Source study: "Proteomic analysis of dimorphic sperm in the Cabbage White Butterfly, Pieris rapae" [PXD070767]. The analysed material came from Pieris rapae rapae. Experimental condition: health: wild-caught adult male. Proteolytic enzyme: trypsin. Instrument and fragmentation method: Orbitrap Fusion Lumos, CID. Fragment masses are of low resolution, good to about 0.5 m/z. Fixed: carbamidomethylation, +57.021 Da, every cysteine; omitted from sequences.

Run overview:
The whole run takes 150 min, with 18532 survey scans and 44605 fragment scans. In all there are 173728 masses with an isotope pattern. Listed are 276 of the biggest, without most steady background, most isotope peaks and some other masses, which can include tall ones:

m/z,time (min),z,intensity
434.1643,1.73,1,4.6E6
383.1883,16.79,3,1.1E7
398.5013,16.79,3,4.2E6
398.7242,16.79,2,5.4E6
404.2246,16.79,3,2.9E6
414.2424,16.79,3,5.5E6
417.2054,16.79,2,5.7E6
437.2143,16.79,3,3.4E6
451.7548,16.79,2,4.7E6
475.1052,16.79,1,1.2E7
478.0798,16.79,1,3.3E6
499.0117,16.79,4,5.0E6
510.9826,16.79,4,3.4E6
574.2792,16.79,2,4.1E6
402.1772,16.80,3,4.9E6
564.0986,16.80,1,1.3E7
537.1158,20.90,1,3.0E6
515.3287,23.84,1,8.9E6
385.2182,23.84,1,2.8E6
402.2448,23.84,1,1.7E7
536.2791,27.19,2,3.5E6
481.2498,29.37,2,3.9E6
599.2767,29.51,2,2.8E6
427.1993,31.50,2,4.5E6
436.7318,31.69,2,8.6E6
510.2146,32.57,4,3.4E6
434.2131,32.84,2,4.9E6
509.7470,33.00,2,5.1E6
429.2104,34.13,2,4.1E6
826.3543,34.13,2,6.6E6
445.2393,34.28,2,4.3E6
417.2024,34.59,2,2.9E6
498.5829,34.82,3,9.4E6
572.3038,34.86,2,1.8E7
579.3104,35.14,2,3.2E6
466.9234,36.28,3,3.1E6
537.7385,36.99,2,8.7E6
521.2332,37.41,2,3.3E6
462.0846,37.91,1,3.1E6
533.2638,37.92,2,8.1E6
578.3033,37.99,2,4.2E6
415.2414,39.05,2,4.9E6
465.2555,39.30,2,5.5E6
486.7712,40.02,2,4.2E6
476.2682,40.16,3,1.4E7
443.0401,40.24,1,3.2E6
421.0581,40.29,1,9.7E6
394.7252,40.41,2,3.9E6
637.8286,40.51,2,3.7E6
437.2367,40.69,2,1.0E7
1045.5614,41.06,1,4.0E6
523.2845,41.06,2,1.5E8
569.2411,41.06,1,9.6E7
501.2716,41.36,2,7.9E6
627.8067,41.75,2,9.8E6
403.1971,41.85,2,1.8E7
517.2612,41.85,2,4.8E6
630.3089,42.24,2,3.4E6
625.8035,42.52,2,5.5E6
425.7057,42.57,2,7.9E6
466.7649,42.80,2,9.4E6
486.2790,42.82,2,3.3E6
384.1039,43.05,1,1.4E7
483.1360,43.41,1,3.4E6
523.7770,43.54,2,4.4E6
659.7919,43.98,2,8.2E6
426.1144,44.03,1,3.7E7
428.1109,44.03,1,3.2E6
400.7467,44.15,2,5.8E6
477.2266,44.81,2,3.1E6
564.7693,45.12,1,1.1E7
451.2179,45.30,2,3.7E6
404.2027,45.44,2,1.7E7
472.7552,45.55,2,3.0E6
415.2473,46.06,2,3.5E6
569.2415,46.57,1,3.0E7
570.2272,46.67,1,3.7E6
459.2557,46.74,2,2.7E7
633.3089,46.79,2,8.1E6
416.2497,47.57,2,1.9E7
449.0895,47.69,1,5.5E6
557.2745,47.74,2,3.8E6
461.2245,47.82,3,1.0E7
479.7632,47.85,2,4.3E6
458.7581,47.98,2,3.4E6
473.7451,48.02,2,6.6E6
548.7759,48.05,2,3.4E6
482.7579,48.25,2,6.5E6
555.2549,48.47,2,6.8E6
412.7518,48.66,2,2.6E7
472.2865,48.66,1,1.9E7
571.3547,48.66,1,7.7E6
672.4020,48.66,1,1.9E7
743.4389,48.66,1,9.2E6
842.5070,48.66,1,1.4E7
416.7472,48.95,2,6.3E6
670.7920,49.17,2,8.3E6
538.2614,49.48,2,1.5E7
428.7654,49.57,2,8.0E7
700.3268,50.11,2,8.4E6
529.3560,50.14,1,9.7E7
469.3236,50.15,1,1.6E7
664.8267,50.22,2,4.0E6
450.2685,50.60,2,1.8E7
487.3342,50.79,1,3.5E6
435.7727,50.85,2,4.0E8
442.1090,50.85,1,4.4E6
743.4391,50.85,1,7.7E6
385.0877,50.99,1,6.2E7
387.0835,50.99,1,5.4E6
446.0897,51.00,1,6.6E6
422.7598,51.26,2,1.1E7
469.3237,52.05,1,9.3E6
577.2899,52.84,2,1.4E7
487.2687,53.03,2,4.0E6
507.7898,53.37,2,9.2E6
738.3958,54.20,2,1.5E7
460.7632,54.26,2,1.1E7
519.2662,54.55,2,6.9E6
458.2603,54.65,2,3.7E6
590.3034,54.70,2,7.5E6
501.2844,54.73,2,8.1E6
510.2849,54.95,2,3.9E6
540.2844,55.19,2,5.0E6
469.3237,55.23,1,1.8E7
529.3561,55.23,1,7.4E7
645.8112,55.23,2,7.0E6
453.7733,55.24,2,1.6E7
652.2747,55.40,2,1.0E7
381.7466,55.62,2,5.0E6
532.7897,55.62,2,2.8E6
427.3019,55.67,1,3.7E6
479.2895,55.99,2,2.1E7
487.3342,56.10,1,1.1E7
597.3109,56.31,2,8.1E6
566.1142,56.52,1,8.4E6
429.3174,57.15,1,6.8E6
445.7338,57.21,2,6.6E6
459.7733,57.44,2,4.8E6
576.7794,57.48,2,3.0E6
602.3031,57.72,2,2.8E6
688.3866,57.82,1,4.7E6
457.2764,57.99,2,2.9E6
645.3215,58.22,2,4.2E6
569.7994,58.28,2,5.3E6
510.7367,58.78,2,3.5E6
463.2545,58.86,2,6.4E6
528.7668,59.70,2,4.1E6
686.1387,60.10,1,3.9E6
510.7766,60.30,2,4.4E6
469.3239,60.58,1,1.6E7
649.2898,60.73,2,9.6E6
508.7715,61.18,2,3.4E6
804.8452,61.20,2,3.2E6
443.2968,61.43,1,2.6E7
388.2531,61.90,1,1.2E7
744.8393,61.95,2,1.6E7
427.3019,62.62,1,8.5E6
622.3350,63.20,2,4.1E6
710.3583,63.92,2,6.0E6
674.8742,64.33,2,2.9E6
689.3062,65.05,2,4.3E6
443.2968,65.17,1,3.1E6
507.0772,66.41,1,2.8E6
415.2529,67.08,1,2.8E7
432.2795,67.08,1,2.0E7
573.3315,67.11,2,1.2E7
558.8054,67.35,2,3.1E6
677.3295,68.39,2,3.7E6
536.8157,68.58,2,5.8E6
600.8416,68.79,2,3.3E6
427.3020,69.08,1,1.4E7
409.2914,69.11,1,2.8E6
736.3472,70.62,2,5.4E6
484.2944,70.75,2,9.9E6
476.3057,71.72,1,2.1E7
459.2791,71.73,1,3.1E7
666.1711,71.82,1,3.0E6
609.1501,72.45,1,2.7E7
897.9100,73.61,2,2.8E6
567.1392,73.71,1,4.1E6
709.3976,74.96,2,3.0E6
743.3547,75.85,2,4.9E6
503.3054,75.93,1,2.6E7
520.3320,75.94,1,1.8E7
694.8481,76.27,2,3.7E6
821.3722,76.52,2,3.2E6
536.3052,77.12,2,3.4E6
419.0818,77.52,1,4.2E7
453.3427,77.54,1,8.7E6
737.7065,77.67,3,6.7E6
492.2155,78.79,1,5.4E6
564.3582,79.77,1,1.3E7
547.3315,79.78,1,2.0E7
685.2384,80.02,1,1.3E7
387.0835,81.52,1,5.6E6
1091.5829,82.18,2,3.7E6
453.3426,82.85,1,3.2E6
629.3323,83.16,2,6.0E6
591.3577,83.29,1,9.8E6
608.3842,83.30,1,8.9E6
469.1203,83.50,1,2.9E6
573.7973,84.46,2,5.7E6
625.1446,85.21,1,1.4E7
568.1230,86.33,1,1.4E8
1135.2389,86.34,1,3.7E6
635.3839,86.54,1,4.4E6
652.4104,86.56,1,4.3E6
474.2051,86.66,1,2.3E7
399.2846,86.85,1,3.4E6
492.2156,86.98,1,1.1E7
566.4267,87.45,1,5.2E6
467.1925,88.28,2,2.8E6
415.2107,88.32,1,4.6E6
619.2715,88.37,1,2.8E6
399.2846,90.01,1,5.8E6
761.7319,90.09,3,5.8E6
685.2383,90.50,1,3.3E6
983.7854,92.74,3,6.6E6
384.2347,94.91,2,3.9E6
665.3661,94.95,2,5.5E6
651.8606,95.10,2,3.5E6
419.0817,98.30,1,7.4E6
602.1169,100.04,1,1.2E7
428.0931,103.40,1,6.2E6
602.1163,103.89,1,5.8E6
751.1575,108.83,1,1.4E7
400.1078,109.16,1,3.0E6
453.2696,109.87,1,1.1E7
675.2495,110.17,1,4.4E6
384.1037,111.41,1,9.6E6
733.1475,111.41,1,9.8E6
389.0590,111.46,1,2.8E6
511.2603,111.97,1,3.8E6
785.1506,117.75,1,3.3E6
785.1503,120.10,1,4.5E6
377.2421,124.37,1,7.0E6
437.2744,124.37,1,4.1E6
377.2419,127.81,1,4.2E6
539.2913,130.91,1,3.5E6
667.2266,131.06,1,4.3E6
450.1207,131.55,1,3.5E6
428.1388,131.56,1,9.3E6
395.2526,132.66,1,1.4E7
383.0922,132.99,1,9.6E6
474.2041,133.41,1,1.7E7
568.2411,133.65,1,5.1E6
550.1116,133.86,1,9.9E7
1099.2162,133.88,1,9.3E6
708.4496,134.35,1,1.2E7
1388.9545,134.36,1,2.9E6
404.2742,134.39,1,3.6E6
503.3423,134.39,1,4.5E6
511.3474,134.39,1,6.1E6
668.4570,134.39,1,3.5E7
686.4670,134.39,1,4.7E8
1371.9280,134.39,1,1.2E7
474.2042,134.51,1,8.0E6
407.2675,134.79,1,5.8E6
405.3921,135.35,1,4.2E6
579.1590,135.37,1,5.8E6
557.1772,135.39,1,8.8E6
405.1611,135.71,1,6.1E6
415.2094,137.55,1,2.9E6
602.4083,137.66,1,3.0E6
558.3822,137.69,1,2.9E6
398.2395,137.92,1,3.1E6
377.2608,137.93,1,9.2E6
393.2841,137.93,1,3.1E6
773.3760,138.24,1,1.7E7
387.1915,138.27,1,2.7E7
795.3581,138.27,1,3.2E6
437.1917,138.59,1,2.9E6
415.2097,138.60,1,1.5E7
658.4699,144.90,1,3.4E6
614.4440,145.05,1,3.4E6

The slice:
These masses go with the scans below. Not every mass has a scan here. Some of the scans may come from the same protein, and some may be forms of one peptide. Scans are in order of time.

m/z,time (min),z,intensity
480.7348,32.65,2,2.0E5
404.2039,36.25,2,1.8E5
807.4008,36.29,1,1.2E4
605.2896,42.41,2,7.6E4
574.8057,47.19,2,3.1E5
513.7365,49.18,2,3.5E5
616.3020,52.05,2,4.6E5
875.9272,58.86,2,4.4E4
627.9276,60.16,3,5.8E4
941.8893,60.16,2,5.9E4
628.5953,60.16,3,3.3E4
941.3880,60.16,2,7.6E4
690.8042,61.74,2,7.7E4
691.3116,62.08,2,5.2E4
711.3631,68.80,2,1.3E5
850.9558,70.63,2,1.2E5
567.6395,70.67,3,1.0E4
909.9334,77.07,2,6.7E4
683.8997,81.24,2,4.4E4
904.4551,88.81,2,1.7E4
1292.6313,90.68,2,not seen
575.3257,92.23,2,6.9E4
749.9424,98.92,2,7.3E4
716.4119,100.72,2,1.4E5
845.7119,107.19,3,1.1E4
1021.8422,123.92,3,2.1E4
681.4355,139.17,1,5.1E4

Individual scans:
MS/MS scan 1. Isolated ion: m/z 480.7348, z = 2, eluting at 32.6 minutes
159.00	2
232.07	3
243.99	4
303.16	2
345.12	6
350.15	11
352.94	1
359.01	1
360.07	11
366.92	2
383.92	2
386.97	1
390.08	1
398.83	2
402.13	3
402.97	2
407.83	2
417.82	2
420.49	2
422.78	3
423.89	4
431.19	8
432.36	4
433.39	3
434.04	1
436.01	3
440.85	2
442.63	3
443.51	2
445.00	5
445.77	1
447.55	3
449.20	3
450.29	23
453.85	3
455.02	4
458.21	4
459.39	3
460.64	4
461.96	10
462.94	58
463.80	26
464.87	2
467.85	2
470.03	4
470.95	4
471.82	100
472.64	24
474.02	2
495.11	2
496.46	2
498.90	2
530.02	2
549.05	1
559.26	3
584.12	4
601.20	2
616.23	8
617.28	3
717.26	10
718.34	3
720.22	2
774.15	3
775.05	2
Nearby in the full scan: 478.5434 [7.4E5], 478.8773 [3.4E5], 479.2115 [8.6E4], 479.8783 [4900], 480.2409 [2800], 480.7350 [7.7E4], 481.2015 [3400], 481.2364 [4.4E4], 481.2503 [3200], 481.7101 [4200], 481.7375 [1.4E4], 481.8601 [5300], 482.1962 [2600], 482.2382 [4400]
Fragment annotation: {"232.07": "y2", "360.07": "y4", "431.19": "y5", "559.26": "y6", "616.23": "y7", "717.26": "y8", "243.99": "b2", "345.12": "b3", "402.13": "b4", "350.15": "y8-H2O++", "584.12": "b6-NH3", "471.82": "precursor-H2O++", "617.28": "y7 M+1", "718.34": "y8 M+1"}
Top hit: WGTGQAGAGR (prob. 99%)
Protein: Amine oxidase domain-containing protein (PMACD_LOCUS1150, A0A821M062, Pieris macdunnoughi)

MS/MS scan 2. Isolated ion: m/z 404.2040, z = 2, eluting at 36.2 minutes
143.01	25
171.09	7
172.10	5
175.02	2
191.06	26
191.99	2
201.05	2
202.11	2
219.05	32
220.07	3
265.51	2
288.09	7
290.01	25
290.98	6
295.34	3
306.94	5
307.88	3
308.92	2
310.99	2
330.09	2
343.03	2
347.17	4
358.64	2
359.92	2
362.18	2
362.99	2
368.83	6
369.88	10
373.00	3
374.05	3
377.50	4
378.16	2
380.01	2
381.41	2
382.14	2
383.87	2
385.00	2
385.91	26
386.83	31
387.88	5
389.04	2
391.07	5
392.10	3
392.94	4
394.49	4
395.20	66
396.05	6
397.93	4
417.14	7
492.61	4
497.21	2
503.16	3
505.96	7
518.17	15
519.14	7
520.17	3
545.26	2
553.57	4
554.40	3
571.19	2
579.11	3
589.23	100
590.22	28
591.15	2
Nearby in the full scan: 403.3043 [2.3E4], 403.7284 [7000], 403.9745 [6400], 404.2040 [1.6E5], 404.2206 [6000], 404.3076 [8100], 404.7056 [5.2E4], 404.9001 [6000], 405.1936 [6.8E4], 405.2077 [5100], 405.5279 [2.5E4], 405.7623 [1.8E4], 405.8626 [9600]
Fragment annotation: {"175.02": "y1", "288.09": "y2", "417.14": "y3", "518.17": "y4", "589.23": "y5", "219.05": "b2", "290.01": "b3", "391.07": "b4", "201.05": "b2-H2O", "191.06": "a2", "395.20": "precursor-H2O++", "519.14": "y4 M+1", "590.22": "y5 M+1"}
Top hit: SMATEIR (prob. 98%)
Protein: Succinate dehydrogenase [ubiquinone] flavoprotein subunit, mitochondrial (PIBRA_LOCUS14435, A0A9P0TV30, Pieris brassicae)

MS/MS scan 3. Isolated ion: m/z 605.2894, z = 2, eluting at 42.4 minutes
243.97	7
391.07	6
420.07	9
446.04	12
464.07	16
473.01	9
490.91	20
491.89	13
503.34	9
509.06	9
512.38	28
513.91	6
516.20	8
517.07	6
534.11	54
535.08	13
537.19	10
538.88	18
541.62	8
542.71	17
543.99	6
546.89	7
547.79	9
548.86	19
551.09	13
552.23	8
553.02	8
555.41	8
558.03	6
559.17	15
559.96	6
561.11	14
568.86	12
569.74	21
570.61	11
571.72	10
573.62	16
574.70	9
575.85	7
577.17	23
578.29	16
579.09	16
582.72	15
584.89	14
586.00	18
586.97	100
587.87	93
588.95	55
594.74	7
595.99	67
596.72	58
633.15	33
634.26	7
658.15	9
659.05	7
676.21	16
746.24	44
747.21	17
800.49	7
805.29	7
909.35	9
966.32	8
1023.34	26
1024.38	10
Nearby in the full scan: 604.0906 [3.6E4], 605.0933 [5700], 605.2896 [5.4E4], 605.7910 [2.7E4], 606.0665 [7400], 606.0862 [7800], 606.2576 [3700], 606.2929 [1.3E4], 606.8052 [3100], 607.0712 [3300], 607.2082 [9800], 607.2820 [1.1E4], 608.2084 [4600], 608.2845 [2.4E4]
Fragment annotation: {"420.07": "y4", "534.11": "y5", "633.15": "y6", "746.24": "y7", "909.35": "y8", "966.32": "y9", "1023.34": "y10", "512.38": "y10++", "243.97": "b3", "464.07": "b5", "577.17": "b6", "676.21": "b7", "516.20": "y5-H2O", "446.04": "b5-H2O", "559.17": "b6-H2O", "658.15": "b7-H2O", "595.99": "precursor-H2O++", "535.08": "y5 M+1", "634.26": "y6 M+1", "747.21": "y7 M+1", "1024.38": "y10 M+1"}
Top hit: GEGGYLVNSEGK (prob. 99%)
Protein: Succinate dehydrogenase [ubiquinone] flavoprotein subunit, mitochondrial (PIBRA_LOCUS14435, A0A9P0TV30, Pieris brassicae)

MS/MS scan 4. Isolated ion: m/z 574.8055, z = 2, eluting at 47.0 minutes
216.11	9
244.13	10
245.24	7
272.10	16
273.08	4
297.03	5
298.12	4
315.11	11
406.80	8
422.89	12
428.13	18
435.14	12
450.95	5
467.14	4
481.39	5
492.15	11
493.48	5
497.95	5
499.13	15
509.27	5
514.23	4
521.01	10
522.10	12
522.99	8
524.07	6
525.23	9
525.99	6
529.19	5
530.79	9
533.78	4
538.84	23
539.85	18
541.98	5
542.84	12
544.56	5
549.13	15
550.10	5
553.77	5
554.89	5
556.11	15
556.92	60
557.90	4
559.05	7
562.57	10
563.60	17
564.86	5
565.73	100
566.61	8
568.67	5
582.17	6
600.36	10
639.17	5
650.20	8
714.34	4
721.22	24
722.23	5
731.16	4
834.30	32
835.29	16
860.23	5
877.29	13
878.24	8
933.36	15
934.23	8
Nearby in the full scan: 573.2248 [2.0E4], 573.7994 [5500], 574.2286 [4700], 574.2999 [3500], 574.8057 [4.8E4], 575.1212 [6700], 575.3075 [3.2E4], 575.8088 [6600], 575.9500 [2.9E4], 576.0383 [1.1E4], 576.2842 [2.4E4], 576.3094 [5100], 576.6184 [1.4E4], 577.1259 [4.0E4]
Fragment annotation: {"272.10": "y2", "435.14": "y3", "492.15": "y4", "549.13": "y5", "650.20": "y6", "721.22": "y7", "834.30": "y8", "933.36": "y9", "467.14": "y9++", "216.11": "b2", "315.11": "b3", "428.13": "b4", "499.13": "b5", "714.34": "b8", "877.29": "b9", "297.03": "b3-H2O", "582.17": "b6-H2O", "639.17": "b7-H2O", "860.23": "b9-NH3", "565.73": "precursor-H2O++", "550.10": "y5 M+1", "722.23": "y7 M+1", "835.29": "y8 M+1", "878.24": "b9 M+1", "934.23": "y9 M+1"}
Top hit: NTVIATGGYPR (prob. 99%)
Protein: Succinate dehydrogenase [ubiquinone] flavoprotein subunit, mitochondrial (PIBRA_LOCUS14435, A0A9P0TV30, Pieris brassicae)

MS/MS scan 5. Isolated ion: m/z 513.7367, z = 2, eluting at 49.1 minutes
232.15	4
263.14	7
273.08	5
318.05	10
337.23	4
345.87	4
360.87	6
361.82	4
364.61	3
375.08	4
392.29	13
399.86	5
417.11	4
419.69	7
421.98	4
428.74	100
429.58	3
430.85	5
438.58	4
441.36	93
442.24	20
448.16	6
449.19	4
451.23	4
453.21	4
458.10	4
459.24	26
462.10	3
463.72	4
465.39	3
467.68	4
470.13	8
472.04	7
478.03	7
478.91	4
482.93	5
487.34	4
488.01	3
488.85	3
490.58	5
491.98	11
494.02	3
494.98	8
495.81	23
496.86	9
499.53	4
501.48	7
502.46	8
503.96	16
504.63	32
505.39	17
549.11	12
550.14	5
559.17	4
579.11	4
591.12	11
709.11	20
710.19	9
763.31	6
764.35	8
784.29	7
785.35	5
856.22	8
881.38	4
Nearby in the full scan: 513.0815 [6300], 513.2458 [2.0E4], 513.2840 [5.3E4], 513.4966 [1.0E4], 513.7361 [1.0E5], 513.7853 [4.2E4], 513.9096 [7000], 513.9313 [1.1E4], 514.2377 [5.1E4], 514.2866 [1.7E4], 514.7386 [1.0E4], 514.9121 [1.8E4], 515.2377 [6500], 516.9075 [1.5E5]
Fragment annotation: {"232.15": "y2", "448.16": "y4", "549.11": "y5", "709.11": "y6", "856.22": "y7", "428.74": "y7++", "318.05": "b3", "478.03": "b4", "579.11": "b5", "504.63": "precursor-H2O++", "550.14": "y5 M+1", "710.19": "y6 M+1"}
Top hit: GLFCTSEGR (prob. 85%)
Protein: Amine oxidase domain-containing protein (PMACD_LOCUS1150, A0A821M062, Pieris macdunnoughi)

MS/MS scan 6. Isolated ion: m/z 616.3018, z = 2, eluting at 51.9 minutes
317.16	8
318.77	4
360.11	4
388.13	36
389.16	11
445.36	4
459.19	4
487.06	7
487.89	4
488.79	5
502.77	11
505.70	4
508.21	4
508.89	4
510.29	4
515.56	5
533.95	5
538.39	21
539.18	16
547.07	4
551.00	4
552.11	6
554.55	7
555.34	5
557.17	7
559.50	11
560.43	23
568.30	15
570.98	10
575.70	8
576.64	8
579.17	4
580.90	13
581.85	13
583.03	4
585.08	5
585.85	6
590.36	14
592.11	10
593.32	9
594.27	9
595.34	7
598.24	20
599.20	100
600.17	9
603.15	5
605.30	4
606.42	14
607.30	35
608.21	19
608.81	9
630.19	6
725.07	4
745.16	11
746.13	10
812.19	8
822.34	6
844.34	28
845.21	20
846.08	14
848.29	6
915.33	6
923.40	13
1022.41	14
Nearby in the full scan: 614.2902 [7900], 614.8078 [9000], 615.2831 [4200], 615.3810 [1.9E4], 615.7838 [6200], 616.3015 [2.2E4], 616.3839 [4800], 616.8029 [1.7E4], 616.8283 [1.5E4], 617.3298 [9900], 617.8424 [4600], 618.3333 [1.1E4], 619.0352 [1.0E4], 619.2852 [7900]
Fragment annotation: {"630.19": "y6", "745.16": "y7", "915.33": "y9", "538.39": "y10++", "317.16": "b3", "487.06": "b5", "923.40": "b9-H2O", "360.11": "a4", "459.19": "a5", "388.13": "y4 or b4", "844.34": "y8 or b8", "607.30": "precursor-H2O++"}
Top hit: GVCAVDELPGSK (prob. 99%)
Protein: Amine oxidase domain-containing protein (PMACD_LOCUS1150, A0A821M062, Pieris macdunnoughi)

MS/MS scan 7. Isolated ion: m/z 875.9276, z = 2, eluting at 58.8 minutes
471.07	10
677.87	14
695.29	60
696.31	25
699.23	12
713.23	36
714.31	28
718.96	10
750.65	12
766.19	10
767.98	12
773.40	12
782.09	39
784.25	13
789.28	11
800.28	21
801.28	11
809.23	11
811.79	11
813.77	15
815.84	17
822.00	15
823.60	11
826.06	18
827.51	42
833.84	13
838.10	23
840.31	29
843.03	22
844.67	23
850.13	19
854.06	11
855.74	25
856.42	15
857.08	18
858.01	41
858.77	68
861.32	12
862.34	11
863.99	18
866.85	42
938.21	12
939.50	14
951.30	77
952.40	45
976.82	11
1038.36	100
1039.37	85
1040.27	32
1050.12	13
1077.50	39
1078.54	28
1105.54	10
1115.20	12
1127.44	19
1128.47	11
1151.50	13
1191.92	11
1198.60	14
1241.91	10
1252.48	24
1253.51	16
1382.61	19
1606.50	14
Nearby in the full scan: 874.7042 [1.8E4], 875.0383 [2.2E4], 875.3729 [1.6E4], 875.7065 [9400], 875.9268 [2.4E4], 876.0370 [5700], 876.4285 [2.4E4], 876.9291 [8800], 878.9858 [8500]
Fragment annotation: {"951.30": "y9", "1038.36": "y10", "1151.50": "y11", "1252.48": "y12", "713.23": "b7", "800.28": "b8", "695.29": "b7-H2O", "471.07": "a5", "866.85": "precursor-H2O++", "801.28": "b8 M+1", "952.40": "y9 M+1", "1253.51": "y12 M+1"}
Top hit: GVNVETISPGDEATYAK (prob. 90%)
Protein: peptidylprolyl isomerase (PIBRA_LOCUS4416, A0A9P0X9U4, Pieris brassicae)

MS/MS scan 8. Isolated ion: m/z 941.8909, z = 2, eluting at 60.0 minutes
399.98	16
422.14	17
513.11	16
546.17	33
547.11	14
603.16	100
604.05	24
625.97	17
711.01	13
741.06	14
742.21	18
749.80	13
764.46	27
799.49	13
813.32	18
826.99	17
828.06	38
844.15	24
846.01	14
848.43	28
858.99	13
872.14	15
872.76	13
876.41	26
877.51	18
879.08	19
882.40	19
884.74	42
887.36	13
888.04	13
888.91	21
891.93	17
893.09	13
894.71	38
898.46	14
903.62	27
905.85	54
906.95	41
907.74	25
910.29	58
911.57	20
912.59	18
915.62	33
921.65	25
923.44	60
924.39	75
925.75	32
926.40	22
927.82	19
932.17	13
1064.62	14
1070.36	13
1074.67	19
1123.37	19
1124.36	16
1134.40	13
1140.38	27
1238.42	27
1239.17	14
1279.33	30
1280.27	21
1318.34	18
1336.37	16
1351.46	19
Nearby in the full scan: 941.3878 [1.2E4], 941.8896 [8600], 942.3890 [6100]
Fragment annotation: {"546.17": "y4", "603.16": "y5", "876.41": "y7", "1123.37": "y9", "1238.42": "y10", "1351.46": "y11", "1279.33": "b10", "1336.37": "b11", "399.98": "b3-H2O", "513.11": "b4-H2O", "742.21": "b6-NH3", "932.17": "precursor-H2O++", "547.11": "y4 M+1", "604.05": "y5 M+1", "877.51": "y7 M+1", "1124.36": "y9 M+1", "1280.27": "b10 M+1"}
Top hit: EQCILDSCCIGPNCR with an M+1 precursor (prob. 99%)
Protein: Amine oxidase domain-containing protein (PMACD_LOCUS1150, A0A821M062, Pieris macdunnoughi)

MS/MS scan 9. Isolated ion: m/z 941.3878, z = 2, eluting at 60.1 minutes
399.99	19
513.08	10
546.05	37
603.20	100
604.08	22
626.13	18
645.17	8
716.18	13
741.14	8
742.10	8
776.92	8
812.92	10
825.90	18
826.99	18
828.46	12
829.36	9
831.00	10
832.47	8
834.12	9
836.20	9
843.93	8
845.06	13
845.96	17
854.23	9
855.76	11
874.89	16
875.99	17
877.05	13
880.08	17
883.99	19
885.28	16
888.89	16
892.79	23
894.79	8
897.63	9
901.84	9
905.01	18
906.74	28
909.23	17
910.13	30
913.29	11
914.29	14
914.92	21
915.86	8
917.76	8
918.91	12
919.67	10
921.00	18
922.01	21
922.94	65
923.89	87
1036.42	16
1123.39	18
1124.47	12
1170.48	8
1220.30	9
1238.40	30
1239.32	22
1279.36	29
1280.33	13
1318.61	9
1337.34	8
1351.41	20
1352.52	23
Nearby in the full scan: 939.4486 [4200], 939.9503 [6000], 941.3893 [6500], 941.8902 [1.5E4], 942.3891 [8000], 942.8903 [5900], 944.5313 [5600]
Fragment annotation: {"546.05": "y4", "603.20": "y5", "716.18": "y6", "1036.42": "y8", "1123.39": "y9", "1238.40": "y10", "1351.41": "y11", "812.92": "y13++", "1279.36": "b10", "1220.30": "y10-H2O", "399.99": "b3-H2O", "513.08": "b4-H2O", "626.13": "b5-H2O", "741.14": "b6-H2O", "742.10": "b6-NH3", "604.08": "y5 M+1", "1124.47": "y9 M+1", "1239.32": "y10 M+1", "1280.33": "b10 M+1"}
Top hit: EQCILDSCCIGPNCR (prob. 99%)
Protein: Amine oxidase domain-containing protein (PMACD_LOCUS1150, A0A821M062, Pieris macdunnoughi)

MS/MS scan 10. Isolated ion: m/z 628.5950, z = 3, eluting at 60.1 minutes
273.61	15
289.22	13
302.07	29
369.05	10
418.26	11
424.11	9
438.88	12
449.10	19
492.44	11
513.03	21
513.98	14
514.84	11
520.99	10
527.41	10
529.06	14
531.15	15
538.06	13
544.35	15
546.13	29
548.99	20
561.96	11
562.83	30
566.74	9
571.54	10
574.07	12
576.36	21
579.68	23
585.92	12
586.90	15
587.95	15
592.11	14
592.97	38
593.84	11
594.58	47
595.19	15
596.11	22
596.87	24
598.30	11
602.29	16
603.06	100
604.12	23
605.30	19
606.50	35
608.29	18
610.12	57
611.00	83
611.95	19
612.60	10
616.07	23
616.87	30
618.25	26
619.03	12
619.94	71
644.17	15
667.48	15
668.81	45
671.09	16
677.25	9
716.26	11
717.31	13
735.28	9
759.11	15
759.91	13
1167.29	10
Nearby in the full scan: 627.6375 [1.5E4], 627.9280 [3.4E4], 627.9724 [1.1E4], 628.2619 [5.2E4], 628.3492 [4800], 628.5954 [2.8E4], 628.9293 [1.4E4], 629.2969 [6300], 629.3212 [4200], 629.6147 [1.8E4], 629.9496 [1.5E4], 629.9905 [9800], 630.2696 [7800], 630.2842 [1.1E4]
Fragment annotation: {"449.10": "y3", "546.13": "y4", "603.06": "y5", "716.26": "y6", "438.88": "y7++", "619.94": "y10++", "531.15": "b4", "644.17": "b5", "759.11": "b6", "668.81": "b11++", "717.31": "b12++", "604.12": "y5 M+1"}
Top hit: EQCILDSCCIGPNCR with an M+2 precursor (prob. 99%)
Protein: Amine oxidase domain-containing protein (PMACD_LOCUS1150, A0A821M062, Pieris macdunnoughi)

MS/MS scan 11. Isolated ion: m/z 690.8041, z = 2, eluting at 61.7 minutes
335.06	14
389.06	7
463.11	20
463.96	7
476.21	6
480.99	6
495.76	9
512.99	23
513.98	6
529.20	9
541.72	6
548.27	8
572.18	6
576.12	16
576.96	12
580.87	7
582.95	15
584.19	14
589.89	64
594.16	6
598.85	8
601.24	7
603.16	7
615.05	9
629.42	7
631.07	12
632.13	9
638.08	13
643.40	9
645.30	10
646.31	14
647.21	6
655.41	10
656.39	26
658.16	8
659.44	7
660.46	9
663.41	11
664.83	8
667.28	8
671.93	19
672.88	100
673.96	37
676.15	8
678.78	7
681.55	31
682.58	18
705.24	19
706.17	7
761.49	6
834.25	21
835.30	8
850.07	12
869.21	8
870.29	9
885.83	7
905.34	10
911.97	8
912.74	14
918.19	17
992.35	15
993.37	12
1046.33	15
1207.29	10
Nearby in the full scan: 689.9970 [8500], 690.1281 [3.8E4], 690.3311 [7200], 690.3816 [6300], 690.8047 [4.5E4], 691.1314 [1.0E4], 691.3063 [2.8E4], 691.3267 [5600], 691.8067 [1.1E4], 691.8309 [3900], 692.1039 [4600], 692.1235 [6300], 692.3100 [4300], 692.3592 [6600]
Fragment annotation: {"335.06": "y2", "463.11": "y3", "576.12": "y4", "705.24": "y5", "834.25": "y6", "905.34": "y7", "992.35": "y8", "589.89": "y9++", "389.06": "b3", "476.21": "b4", "676.15": "b6", "918.19": "b8", "1046.33": "b9", "529.20": "b5-H2O", "658.16": "b6-H2O", "681.55": "precursor-H2O++", "463.96": "y3 M+1", "706.17": "y5 M+1", "835.30": "y6 M+1", "993.37": "y8 M+1"}
Top hit: MAWSAEELQCR (prob. 99%)
Protein: Amine oxidase domain-containing protein (PMACD_LOCUS1150, A0A821M062, Pieris macdunnoughi)

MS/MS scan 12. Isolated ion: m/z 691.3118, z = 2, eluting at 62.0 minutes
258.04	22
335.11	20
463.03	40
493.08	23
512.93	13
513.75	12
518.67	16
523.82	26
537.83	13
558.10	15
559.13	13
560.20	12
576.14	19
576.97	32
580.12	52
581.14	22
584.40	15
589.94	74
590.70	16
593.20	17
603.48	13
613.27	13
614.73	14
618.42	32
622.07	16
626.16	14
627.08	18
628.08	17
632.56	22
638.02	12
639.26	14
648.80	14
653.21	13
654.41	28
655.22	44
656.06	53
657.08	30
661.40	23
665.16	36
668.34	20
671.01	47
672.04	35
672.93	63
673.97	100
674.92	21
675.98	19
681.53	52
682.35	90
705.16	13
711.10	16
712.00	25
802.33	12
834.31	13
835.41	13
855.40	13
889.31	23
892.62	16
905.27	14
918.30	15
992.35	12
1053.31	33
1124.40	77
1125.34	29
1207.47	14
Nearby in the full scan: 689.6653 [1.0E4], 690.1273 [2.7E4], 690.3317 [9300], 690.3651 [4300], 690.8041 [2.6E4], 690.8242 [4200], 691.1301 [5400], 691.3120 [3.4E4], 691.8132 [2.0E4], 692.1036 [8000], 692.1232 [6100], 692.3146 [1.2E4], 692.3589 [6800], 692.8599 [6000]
Fragment annotation: {"335.11": "y2", "463.03": "y3", "576.14": "y4", "705.16": "y5", "834.31": "y6", "905.27": "y7", "992.35": "y8", "589.94": "y9++", "918.30": "b8", "681.53": "precursor-H2O++"}
Top hit: MAWSAEELQCR with an M+1 precursor (prob. 90%)
Protein: Amine oxidase domain-containing protein (PMACD_LOCUS1150, A0A821M062, Pieris macdunnoughi)

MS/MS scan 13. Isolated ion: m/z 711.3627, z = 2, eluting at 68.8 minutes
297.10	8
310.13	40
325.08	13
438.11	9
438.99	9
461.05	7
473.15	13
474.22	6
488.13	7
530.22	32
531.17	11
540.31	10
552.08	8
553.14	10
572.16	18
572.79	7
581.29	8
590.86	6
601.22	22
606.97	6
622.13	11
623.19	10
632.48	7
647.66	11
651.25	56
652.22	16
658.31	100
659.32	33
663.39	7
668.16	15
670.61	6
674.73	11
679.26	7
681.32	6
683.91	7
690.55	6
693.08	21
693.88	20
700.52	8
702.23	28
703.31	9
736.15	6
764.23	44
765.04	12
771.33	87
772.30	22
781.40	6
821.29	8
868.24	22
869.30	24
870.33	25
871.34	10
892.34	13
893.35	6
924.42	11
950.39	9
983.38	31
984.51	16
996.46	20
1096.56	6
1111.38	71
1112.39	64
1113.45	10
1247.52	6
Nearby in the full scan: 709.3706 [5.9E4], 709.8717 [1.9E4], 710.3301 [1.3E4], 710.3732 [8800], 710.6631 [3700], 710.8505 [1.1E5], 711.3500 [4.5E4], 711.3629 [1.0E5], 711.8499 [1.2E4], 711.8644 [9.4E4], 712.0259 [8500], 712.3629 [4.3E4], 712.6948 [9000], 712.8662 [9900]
Fragment annotation: {"473.15": "y5", "530.22": "y6", "601.22": "y7", "658.31": "y8", "771.33": "y9", "870.33": "y10", "983.38": "y11", "572.16": "y12++", "438.99": "b3", "552.08": "b4", "651.25": "b5", "764.23": "b6", "821.29": "b7", "892.34": "b8", "1247.52": "b13", "736.15": "a6", "702.23": "precursor-H2O++", "474.22": "y5 M+1", "531.17": "y6 M+1", "652.22": "b5 M+1", "659.32": "y8 M+1", "765.04": "b6 M+1", "772.30": "y9 M+1", "871.34": "y10 M+1", "893.35": "b8 M+1", "984.51": "y11 M+1"}
Top hit: YDCLVIGAGGAGLR (prob. 50%); YDCLVLGAGGAGLR (prob. 50%)
Protein: Succinate dehydrogenase [ubiquinone] flavoprotein subunit, mitochondrial (PIBRA_LOCUS14435, A0A9P0TV30, Pieris brassicae)

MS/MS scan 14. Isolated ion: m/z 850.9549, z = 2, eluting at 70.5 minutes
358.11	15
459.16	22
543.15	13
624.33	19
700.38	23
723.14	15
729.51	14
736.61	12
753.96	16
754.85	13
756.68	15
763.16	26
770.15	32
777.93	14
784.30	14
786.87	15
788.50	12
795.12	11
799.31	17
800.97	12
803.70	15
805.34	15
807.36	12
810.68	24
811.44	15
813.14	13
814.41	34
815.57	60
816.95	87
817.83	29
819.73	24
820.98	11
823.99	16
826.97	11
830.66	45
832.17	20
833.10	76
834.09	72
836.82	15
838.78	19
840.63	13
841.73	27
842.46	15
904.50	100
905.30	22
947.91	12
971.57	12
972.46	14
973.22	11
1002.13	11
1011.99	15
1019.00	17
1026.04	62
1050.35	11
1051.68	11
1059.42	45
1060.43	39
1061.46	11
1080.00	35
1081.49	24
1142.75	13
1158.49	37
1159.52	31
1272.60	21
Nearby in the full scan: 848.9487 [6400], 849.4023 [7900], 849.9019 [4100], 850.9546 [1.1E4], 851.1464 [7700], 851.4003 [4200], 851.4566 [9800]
Fragment annotation: {"358.11": "y3", "459.16": "y4", "1059.42": "y10", "1158.49": "y11", "700.38": "y13++", "543.15": "b5", "814.41": "b8", "624.33": "b6-H2O", "841.73": "precursor-H2O++", "1159.52": "y11 M+1"}
Top hit: TSIQIVGDDLTVTNPK (prob. 90%)
Protein: Enolase (F0UYI6, Pieris rapae)

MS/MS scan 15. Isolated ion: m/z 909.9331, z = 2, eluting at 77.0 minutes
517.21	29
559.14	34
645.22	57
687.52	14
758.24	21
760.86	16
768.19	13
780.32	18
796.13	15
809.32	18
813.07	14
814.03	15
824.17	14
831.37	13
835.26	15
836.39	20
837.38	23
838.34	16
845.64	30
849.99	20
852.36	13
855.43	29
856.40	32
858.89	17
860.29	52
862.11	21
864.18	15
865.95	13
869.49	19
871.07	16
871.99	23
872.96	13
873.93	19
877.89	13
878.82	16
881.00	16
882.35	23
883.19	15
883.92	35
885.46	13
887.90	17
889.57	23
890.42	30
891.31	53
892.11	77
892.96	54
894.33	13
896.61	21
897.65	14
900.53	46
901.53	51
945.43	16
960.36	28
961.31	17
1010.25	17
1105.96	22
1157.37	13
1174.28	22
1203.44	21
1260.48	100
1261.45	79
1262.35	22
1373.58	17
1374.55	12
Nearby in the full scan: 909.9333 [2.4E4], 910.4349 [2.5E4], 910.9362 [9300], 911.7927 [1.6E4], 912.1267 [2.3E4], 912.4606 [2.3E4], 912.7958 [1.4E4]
Fragment annotation: {"517.21": "y4", "645.22": "y5", "758.24": "y6", "960.36": "y8", "1203.44": "y10", "1260.48": "y11", "1373.58": "y12", "780.32": "y13++", "559.14": "b5", "1174.28": "b11", "1157.37": "b11-NH3", "900.53": "precursor-H2O++", "961.31": "y8 M+1", "1261.45": "y11 M+1", "1374.55": "y12 M+1"}
Top hit: GSDWLGDQDSIQQLTR (prob. 99%)
Protein: Succinate dehydrogenase [ubiquinone] flavoprotein subunit, mitochondrial (PIBRA_LOCUS14435, A0A9P0TV30, Pieris brassicae)

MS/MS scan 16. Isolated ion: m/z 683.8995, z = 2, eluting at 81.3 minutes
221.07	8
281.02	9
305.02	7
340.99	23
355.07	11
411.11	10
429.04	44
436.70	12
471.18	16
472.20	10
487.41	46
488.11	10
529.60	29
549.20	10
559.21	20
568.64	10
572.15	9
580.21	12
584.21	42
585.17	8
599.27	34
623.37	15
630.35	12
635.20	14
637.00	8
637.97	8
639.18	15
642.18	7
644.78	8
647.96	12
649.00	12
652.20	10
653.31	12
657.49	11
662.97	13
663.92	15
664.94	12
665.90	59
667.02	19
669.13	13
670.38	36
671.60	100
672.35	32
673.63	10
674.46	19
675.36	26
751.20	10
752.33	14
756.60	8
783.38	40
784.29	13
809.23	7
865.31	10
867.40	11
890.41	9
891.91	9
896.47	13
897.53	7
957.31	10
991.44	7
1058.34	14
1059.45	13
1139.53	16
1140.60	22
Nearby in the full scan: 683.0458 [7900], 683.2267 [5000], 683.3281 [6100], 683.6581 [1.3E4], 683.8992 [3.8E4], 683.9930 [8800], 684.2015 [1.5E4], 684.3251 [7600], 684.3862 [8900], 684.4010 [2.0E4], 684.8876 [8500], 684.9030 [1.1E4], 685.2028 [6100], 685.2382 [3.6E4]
Fragment annotation: {"599.27": "y5", "670.38": "y6", "783.38": "y7", "896.47": "y8", "1139.53": "y10", "471.18": "b4", "584.21": "b5", "865.31": "b8", "653.31": "y6-NH3", "585.17": "b5 M+1", "784.29": "y7 M+1", "897.53": "y8 M+1"}
Top hit: NINEIIAPELLK (prob. 99%)
Protein: Enolase (F0UYI6, Pieris rapae)

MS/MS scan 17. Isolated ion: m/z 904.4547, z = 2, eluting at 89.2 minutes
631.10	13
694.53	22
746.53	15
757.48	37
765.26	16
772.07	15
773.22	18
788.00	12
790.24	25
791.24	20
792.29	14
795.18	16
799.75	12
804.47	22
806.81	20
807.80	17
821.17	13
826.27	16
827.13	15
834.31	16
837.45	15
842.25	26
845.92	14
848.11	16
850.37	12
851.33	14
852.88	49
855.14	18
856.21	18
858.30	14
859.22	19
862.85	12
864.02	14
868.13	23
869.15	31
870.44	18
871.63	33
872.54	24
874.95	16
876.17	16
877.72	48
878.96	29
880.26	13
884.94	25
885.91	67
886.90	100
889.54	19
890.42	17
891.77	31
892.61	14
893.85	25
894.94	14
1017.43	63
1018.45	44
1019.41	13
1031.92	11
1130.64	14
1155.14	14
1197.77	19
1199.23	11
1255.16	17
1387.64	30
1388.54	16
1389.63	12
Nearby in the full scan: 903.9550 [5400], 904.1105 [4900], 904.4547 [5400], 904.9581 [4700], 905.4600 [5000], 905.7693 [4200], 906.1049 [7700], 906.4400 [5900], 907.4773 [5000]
Fragment annotation: {"757.48": "y6", "1017.43": "y8", "1130.64": "y9", "1387.64": "y11", "694.53": "y11++", "790.24": "b7", "773.22": "b7-NH3", "1018.45": "y8 M+1"}
Top hit: FTGNPCLPYPQMLLR with an M+1 precursor (prob. 75%)
Protein: Amine oxidase domain-containing protein (PMACD_LOCUS1150, A0A821M062, Pieris macdunnoughi), if the peptide is right

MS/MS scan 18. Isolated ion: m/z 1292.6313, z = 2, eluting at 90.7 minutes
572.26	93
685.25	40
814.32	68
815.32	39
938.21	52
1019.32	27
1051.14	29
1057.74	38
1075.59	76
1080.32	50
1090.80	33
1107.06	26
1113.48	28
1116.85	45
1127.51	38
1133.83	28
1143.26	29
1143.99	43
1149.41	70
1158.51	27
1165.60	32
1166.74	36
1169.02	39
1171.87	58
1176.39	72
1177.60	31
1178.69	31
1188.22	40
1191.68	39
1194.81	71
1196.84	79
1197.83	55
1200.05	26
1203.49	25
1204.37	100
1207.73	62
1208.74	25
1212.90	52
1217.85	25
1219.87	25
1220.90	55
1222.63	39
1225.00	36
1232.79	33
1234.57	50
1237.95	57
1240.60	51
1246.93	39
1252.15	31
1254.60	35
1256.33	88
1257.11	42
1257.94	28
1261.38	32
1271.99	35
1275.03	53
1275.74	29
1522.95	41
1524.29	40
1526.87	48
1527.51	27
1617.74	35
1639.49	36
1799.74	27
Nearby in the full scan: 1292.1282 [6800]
Fragment annotation: {"572.26": "y6", "685.25": "y7", "814.32": "y8", "1234.57": "y12", "1158.51": "a12", "815.32": "y8 M+1"}
Top hit: VGDDLTLASADQYGSYIELPGGSVR with an M+1 precursor (prob. 70%); VGDDLTLASADQ[+0.9840]YGSYIELPGGSVR (prob. 5%)
Protein: Amine oxidase domain-containing protein (PMACD_LOCUS1150, A0A821M062, Pieris macdunnoughi), if the peptide is right

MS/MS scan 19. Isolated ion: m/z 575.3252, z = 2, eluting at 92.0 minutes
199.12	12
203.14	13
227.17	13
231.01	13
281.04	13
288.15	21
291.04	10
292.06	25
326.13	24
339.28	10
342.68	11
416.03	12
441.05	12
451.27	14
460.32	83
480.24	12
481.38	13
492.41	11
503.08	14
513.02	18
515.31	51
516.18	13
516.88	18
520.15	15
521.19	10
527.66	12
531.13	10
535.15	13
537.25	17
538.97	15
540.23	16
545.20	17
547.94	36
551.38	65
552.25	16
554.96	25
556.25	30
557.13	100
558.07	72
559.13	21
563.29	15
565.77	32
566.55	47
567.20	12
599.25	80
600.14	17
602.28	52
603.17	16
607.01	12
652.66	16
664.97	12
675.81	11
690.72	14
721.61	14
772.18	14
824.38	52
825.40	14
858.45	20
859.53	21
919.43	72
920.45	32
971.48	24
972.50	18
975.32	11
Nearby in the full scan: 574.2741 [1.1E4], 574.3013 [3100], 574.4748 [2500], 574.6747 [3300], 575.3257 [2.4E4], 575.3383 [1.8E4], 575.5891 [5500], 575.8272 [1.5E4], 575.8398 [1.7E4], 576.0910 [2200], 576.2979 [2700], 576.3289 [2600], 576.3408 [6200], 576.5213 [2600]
Fragment annotation: {"288.15": "y2", "515.31": "y4", "602.28": "y5", "919.43": "y8", "460.32": "y8++", "231.01": "b2", "203.14": "a2", "566.55": "precursor-H2O++", "516.18": "y4 M+1", "603.17": "y5 M+1", "920.45": "y8 M+1"}
Top hit: VMFGLSNILR (prob. 99%)
Protein: Amine oxidase domain-containing protein (PMACD_LOCUS1150, A0A821M062, Pieris macdunnoughi)

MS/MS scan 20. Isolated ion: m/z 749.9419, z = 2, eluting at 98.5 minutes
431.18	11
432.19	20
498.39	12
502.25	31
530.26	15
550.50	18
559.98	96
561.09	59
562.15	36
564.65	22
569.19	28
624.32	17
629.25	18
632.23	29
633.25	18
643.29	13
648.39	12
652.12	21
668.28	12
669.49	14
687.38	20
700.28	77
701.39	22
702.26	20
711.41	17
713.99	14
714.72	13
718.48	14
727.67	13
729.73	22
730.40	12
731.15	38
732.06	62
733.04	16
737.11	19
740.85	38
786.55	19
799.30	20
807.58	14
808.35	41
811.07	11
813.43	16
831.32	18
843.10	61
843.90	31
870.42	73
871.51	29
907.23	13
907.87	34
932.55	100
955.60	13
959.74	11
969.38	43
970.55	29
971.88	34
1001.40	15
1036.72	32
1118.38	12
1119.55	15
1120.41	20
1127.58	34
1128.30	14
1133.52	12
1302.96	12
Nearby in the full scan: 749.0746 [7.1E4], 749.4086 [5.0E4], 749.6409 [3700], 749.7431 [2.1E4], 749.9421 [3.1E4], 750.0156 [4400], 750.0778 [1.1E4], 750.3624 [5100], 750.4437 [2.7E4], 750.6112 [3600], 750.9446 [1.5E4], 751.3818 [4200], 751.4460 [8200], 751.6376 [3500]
Fragment annotation: {"498.39": "y4", "569.19": "y5", "700.28": "y6", "813.43": "y7", "870.42": "y8", "969.38": "y9", "530.26": "b5", "629.25": "b6", "799.30": "b8", "1001.40": "b10", "668.28": "b7-H2O", "740.85": "precursor-H2O++", "701.39": "y6 M+1", "871.51": "y8 M+1", "970.55": "y9 M+1"}
Top hit: VPLGYVGIMAPLIR (prob. 99%)
Protein: Amine oxidase domain-containing protein (PMACD_LOCUS1150, A0A821M062, Pieris macdunnoughi)

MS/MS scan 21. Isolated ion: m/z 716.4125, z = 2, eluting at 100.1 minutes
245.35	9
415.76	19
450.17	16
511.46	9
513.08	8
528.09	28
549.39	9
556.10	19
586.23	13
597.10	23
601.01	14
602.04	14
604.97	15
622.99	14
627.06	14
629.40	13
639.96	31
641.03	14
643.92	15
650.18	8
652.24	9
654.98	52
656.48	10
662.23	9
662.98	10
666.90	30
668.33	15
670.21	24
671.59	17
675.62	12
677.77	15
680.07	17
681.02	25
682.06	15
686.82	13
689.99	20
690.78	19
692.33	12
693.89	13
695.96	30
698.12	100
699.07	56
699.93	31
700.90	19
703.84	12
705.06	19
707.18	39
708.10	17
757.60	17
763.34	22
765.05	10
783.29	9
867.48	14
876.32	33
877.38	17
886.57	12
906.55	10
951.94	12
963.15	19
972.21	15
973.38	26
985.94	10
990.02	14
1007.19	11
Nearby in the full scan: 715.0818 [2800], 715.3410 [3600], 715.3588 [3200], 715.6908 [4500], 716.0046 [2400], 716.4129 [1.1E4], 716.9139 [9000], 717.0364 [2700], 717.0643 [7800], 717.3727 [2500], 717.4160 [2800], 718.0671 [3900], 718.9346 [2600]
Fragment annotation: {"450.17": "y4", "549.39": "y5", "763.34": "y7", "876.32": "y8", "556.10": "b6", "652.24": "b7-NH3", "528.09": "a6", "707.18": "precursor-H2O++", "877.38": "y8 M+1"}
Top hit: LGANSILDVVVFGK (prob. 90%)
Protein: Succinate dehydrogenase [ubiquinone] flavoprotein subunit, mitochondrial (PIBRA_LOCUS14435, A0A9P0TV30, Pieris brassicae)

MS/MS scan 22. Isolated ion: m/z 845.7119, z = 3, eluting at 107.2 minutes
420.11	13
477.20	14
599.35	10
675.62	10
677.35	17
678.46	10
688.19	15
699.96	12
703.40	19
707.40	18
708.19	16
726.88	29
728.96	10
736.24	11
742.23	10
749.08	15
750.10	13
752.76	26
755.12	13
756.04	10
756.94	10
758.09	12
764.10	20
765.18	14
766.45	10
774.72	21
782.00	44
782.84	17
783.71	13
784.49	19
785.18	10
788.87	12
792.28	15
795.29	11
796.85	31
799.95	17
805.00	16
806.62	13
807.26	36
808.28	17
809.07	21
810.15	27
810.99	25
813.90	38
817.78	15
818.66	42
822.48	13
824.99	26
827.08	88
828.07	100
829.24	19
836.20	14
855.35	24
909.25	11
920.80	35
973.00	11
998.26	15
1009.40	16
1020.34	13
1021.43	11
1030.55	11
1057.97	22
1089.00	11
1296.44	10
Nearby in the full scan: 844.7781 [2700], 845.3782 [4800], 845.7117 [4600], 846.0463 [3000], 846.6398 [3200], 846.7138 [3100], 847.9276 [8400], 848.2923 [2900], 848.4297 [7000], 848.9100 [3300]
Fragment annotation: {"420.11": "y3", "477.20": "y4", "677.35": "y6", "707.40": "b12++", "764.10": "b13++", "973.00": "b17++", "1057.97": "b19++", "827.08": "y15-H2O++", "836.20": "y15++ or a7"}
Top hit: CCDGEEITADYVIVTMSLGCLK with an M+1 precursor (prob. 90%)
Protein: Amine oxidase domain-containing protein (PMACD_LOCUS1150, A0A821M062, Pieris macdunnoughi)

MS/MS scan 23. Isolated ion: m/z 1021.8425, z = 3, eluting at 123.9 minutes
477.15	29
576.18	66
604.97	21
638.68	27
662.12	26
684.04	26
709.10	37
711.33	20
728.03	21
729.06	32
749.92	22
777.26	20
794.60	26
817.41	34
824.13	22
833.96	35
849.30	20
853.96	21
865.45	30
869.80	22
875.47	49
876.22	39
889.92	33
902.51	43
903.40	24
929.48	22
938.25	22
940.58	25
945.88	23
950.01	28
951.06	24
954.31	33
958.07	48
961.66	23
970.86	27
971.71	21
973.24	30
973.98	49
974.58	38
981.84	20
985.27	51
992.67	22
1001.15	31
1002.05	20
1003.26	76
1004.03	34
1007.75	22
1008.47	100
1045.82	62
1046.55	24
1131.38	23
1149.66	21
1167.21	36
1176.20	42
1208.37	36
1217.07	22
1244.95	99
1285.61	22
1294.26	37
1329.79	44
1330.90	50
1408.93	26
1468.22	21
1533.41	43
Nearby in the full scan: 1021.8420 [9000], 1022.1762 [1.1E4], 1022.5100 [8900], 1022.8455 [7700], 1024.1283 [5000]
Fragment annotation: {"477.15": "y4", "576.18": "y5", "902.51": "y8", "973.24": "y9", "1285.61": "y12", "709.10": "y13++", "1007.75": "y18++", "889.92": "b15++", "1045.82": "b18++", "1131.38": "b20++", "1244.95": "b22++", "1294.26": "b23++", "1329.79": "b24++", "903.40": "y8 M+1"}
Top hit: NYNTDLIESLELQNMLQAAVQVVACAR (prob. 80%); NFNTDLIESLELQNM[+15.9949]LQAAVQVVACAR (prob. 5%)
Protein: Succinate dehydrogenase [ubiquinone] flavoprotein subunit, mitochondrial (PIBRA_LOCUS14435, A0A9P0TV30, Pieris brassicae), if the peptide is right

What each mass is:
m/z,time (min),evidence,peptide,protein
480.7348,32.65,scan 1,WGTGQAGAGR,Amine oxidase domain-containing protein (A0A821M062)
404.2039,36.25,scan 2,SMATEIR,"Succinate dehydrogenase [ubiquinone] flavoprotein subunit, mitochondrial (A0A9P0TV30)"
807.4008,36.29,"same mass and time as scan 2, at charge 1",SMATEIR,"Succinate dehydrogenase [ubiquinone] flavoprotein subunit, mitochondrial (A0A9P0TV30)"
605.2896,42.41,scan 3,GEGGYLVNSEGK,"Succinate dehydrogenase [ubiquinone] flavoprotein subunit, mitochondrial (A0A9P0TV30)"
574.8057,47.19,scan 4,NTVIATGGYPR,"Succinate dehydrogenase [ubiquinone] flavoprotein subunit, mitochondrial (A0A9P0TV30)"
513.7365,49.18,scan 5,GLFCTSEGR,Amine oxidase domain-containing protein (A0A821M062)
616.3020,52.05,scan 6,GVCAVDELPGSK,Amine oxidase domain-containing protein (A0A821M062)
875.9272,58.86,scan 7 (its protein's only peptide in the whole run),GVNVETISPGDEATYAK,peptidylprolyl isomerase (A0A9P0X9U4) (rests on one peptide)
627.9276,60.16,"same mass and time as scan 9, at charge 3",EQCILDSCCIGPNCR,Amine oxidase domain-containing protein (A0A821M062)
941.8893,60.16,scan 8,EQCILDSCCIGPNCR with an M+1 precursor,Amine oxidase domain-containing protein (A0A821M062)
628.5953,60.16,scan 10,EQCILDSCCIGPNCR with an M+2 precursor,Amine oxidase domain-containing protein (A0A821M062)
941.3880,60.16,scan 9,EQCILDSCCIGPNCR,Amine oxidase domain-containing protein (A0A821M062)
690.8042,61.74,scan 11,MAWSAEELQCR,Amine oxidase domain-containing protein (A0A821M062)
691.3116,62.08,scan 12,MAWSAEELQCR with an M+1 precursor,Amine oxidase domain-containing protein (A0A821M062)
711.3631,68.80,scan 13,YDCLVIGAGGAGLR (I or L uncertain),"Succinate dehydrogenase [ubiquinone] flavoprotein subunit, mitochondrial (A0A9P0TV30)"
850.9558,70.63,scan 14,TSIQIVGDDLTVTNPK,Enolase (F0UYI6)
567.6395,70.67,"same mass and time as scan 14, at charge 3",TSIQIVGDDLTVTNPK,Enolase (F0UYI6)
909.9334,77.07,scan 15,GSDWLGDQDSIQQLTR,"Succinate dehydrogenase [ubiquinone] flavoprotein subunit, mitochondrial (A0A9P0TV30)"
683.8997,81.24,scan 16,NINEIIAPELLK,Enolase (F0UYI6)
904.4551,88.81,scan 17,FTGNPCLPYPQMLLR with an M+1 precursor (uncertain),"Amine oxidase domain-containing protein (A0A821M062), if the peptide is right"
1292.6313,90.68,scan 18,VGDDLTLASADQYGSYIELPGGSVR with an M+1 precursor (uncertain),"Amine oxidase domain-containing protein (A0A821M062), if the peptide is right"
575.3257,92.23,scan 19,VMFGLSNILR,Amine oxidase domain-containing protein (A0A821M062)
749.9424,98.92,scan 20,VPLGYVGIMAPLIR,Amine oxidase domain-containing protein (A0A821M062)
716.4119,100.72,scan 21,LGANSILDVVVFGK,"Succinate dehydrogenase [ubiquinone] flavoprotein subunit, mitochondrial (A0A9P0TV30)"
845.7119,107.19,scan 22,CCDGEEITADYVIVTMSLGCLK with an M+1 precursor,Amine oxidase domain-containing protein (A0A821M062)
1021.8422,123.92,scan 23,NYNTDLIESLELQNMLQAAVQVVACAR (uncertain),"Succinate dehydrogenase [ubiquinone] flavoprotein subunit, mitochondrial (A0A9P0TV30), if the peptide is right"
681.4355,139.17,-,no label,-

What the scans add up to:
- Scans 1, 5, 6, 8, 9, 10, 11, 12, 19, 20 and 22: 8 peptides of Amine oxidase domain-containing protein (PMACD_LOCUS1150, A0A821M062, Pieris macdunnoughi). These scans cover residues 48-62, 151-159, 221-230, 258-271, 289-298, 303-324, 372-382 and 388-399 of its 531 residues. Scans 17 and 18 may belong here too.
- Scans 2, 3, 4, 13, 15 and 21: 6 peptides of Succinate dehydrogenase [ubiquinone] flavoprotein subunit, mitochondrial (PIBRA_LOCUS14435, A0A9P0TV30, Pieris brassicae). These scans cover residues 46-59, 113-128, 235-245, 297-308, 330-336 and 435-448 of its 646 residues. Scan 23 may belong here too.
- Scans 14 and 16: 2 peptides of Enolase (F0UYI6, Pieris rapae). These scans cover residues 68-79 and 312-327 of its 433 residues.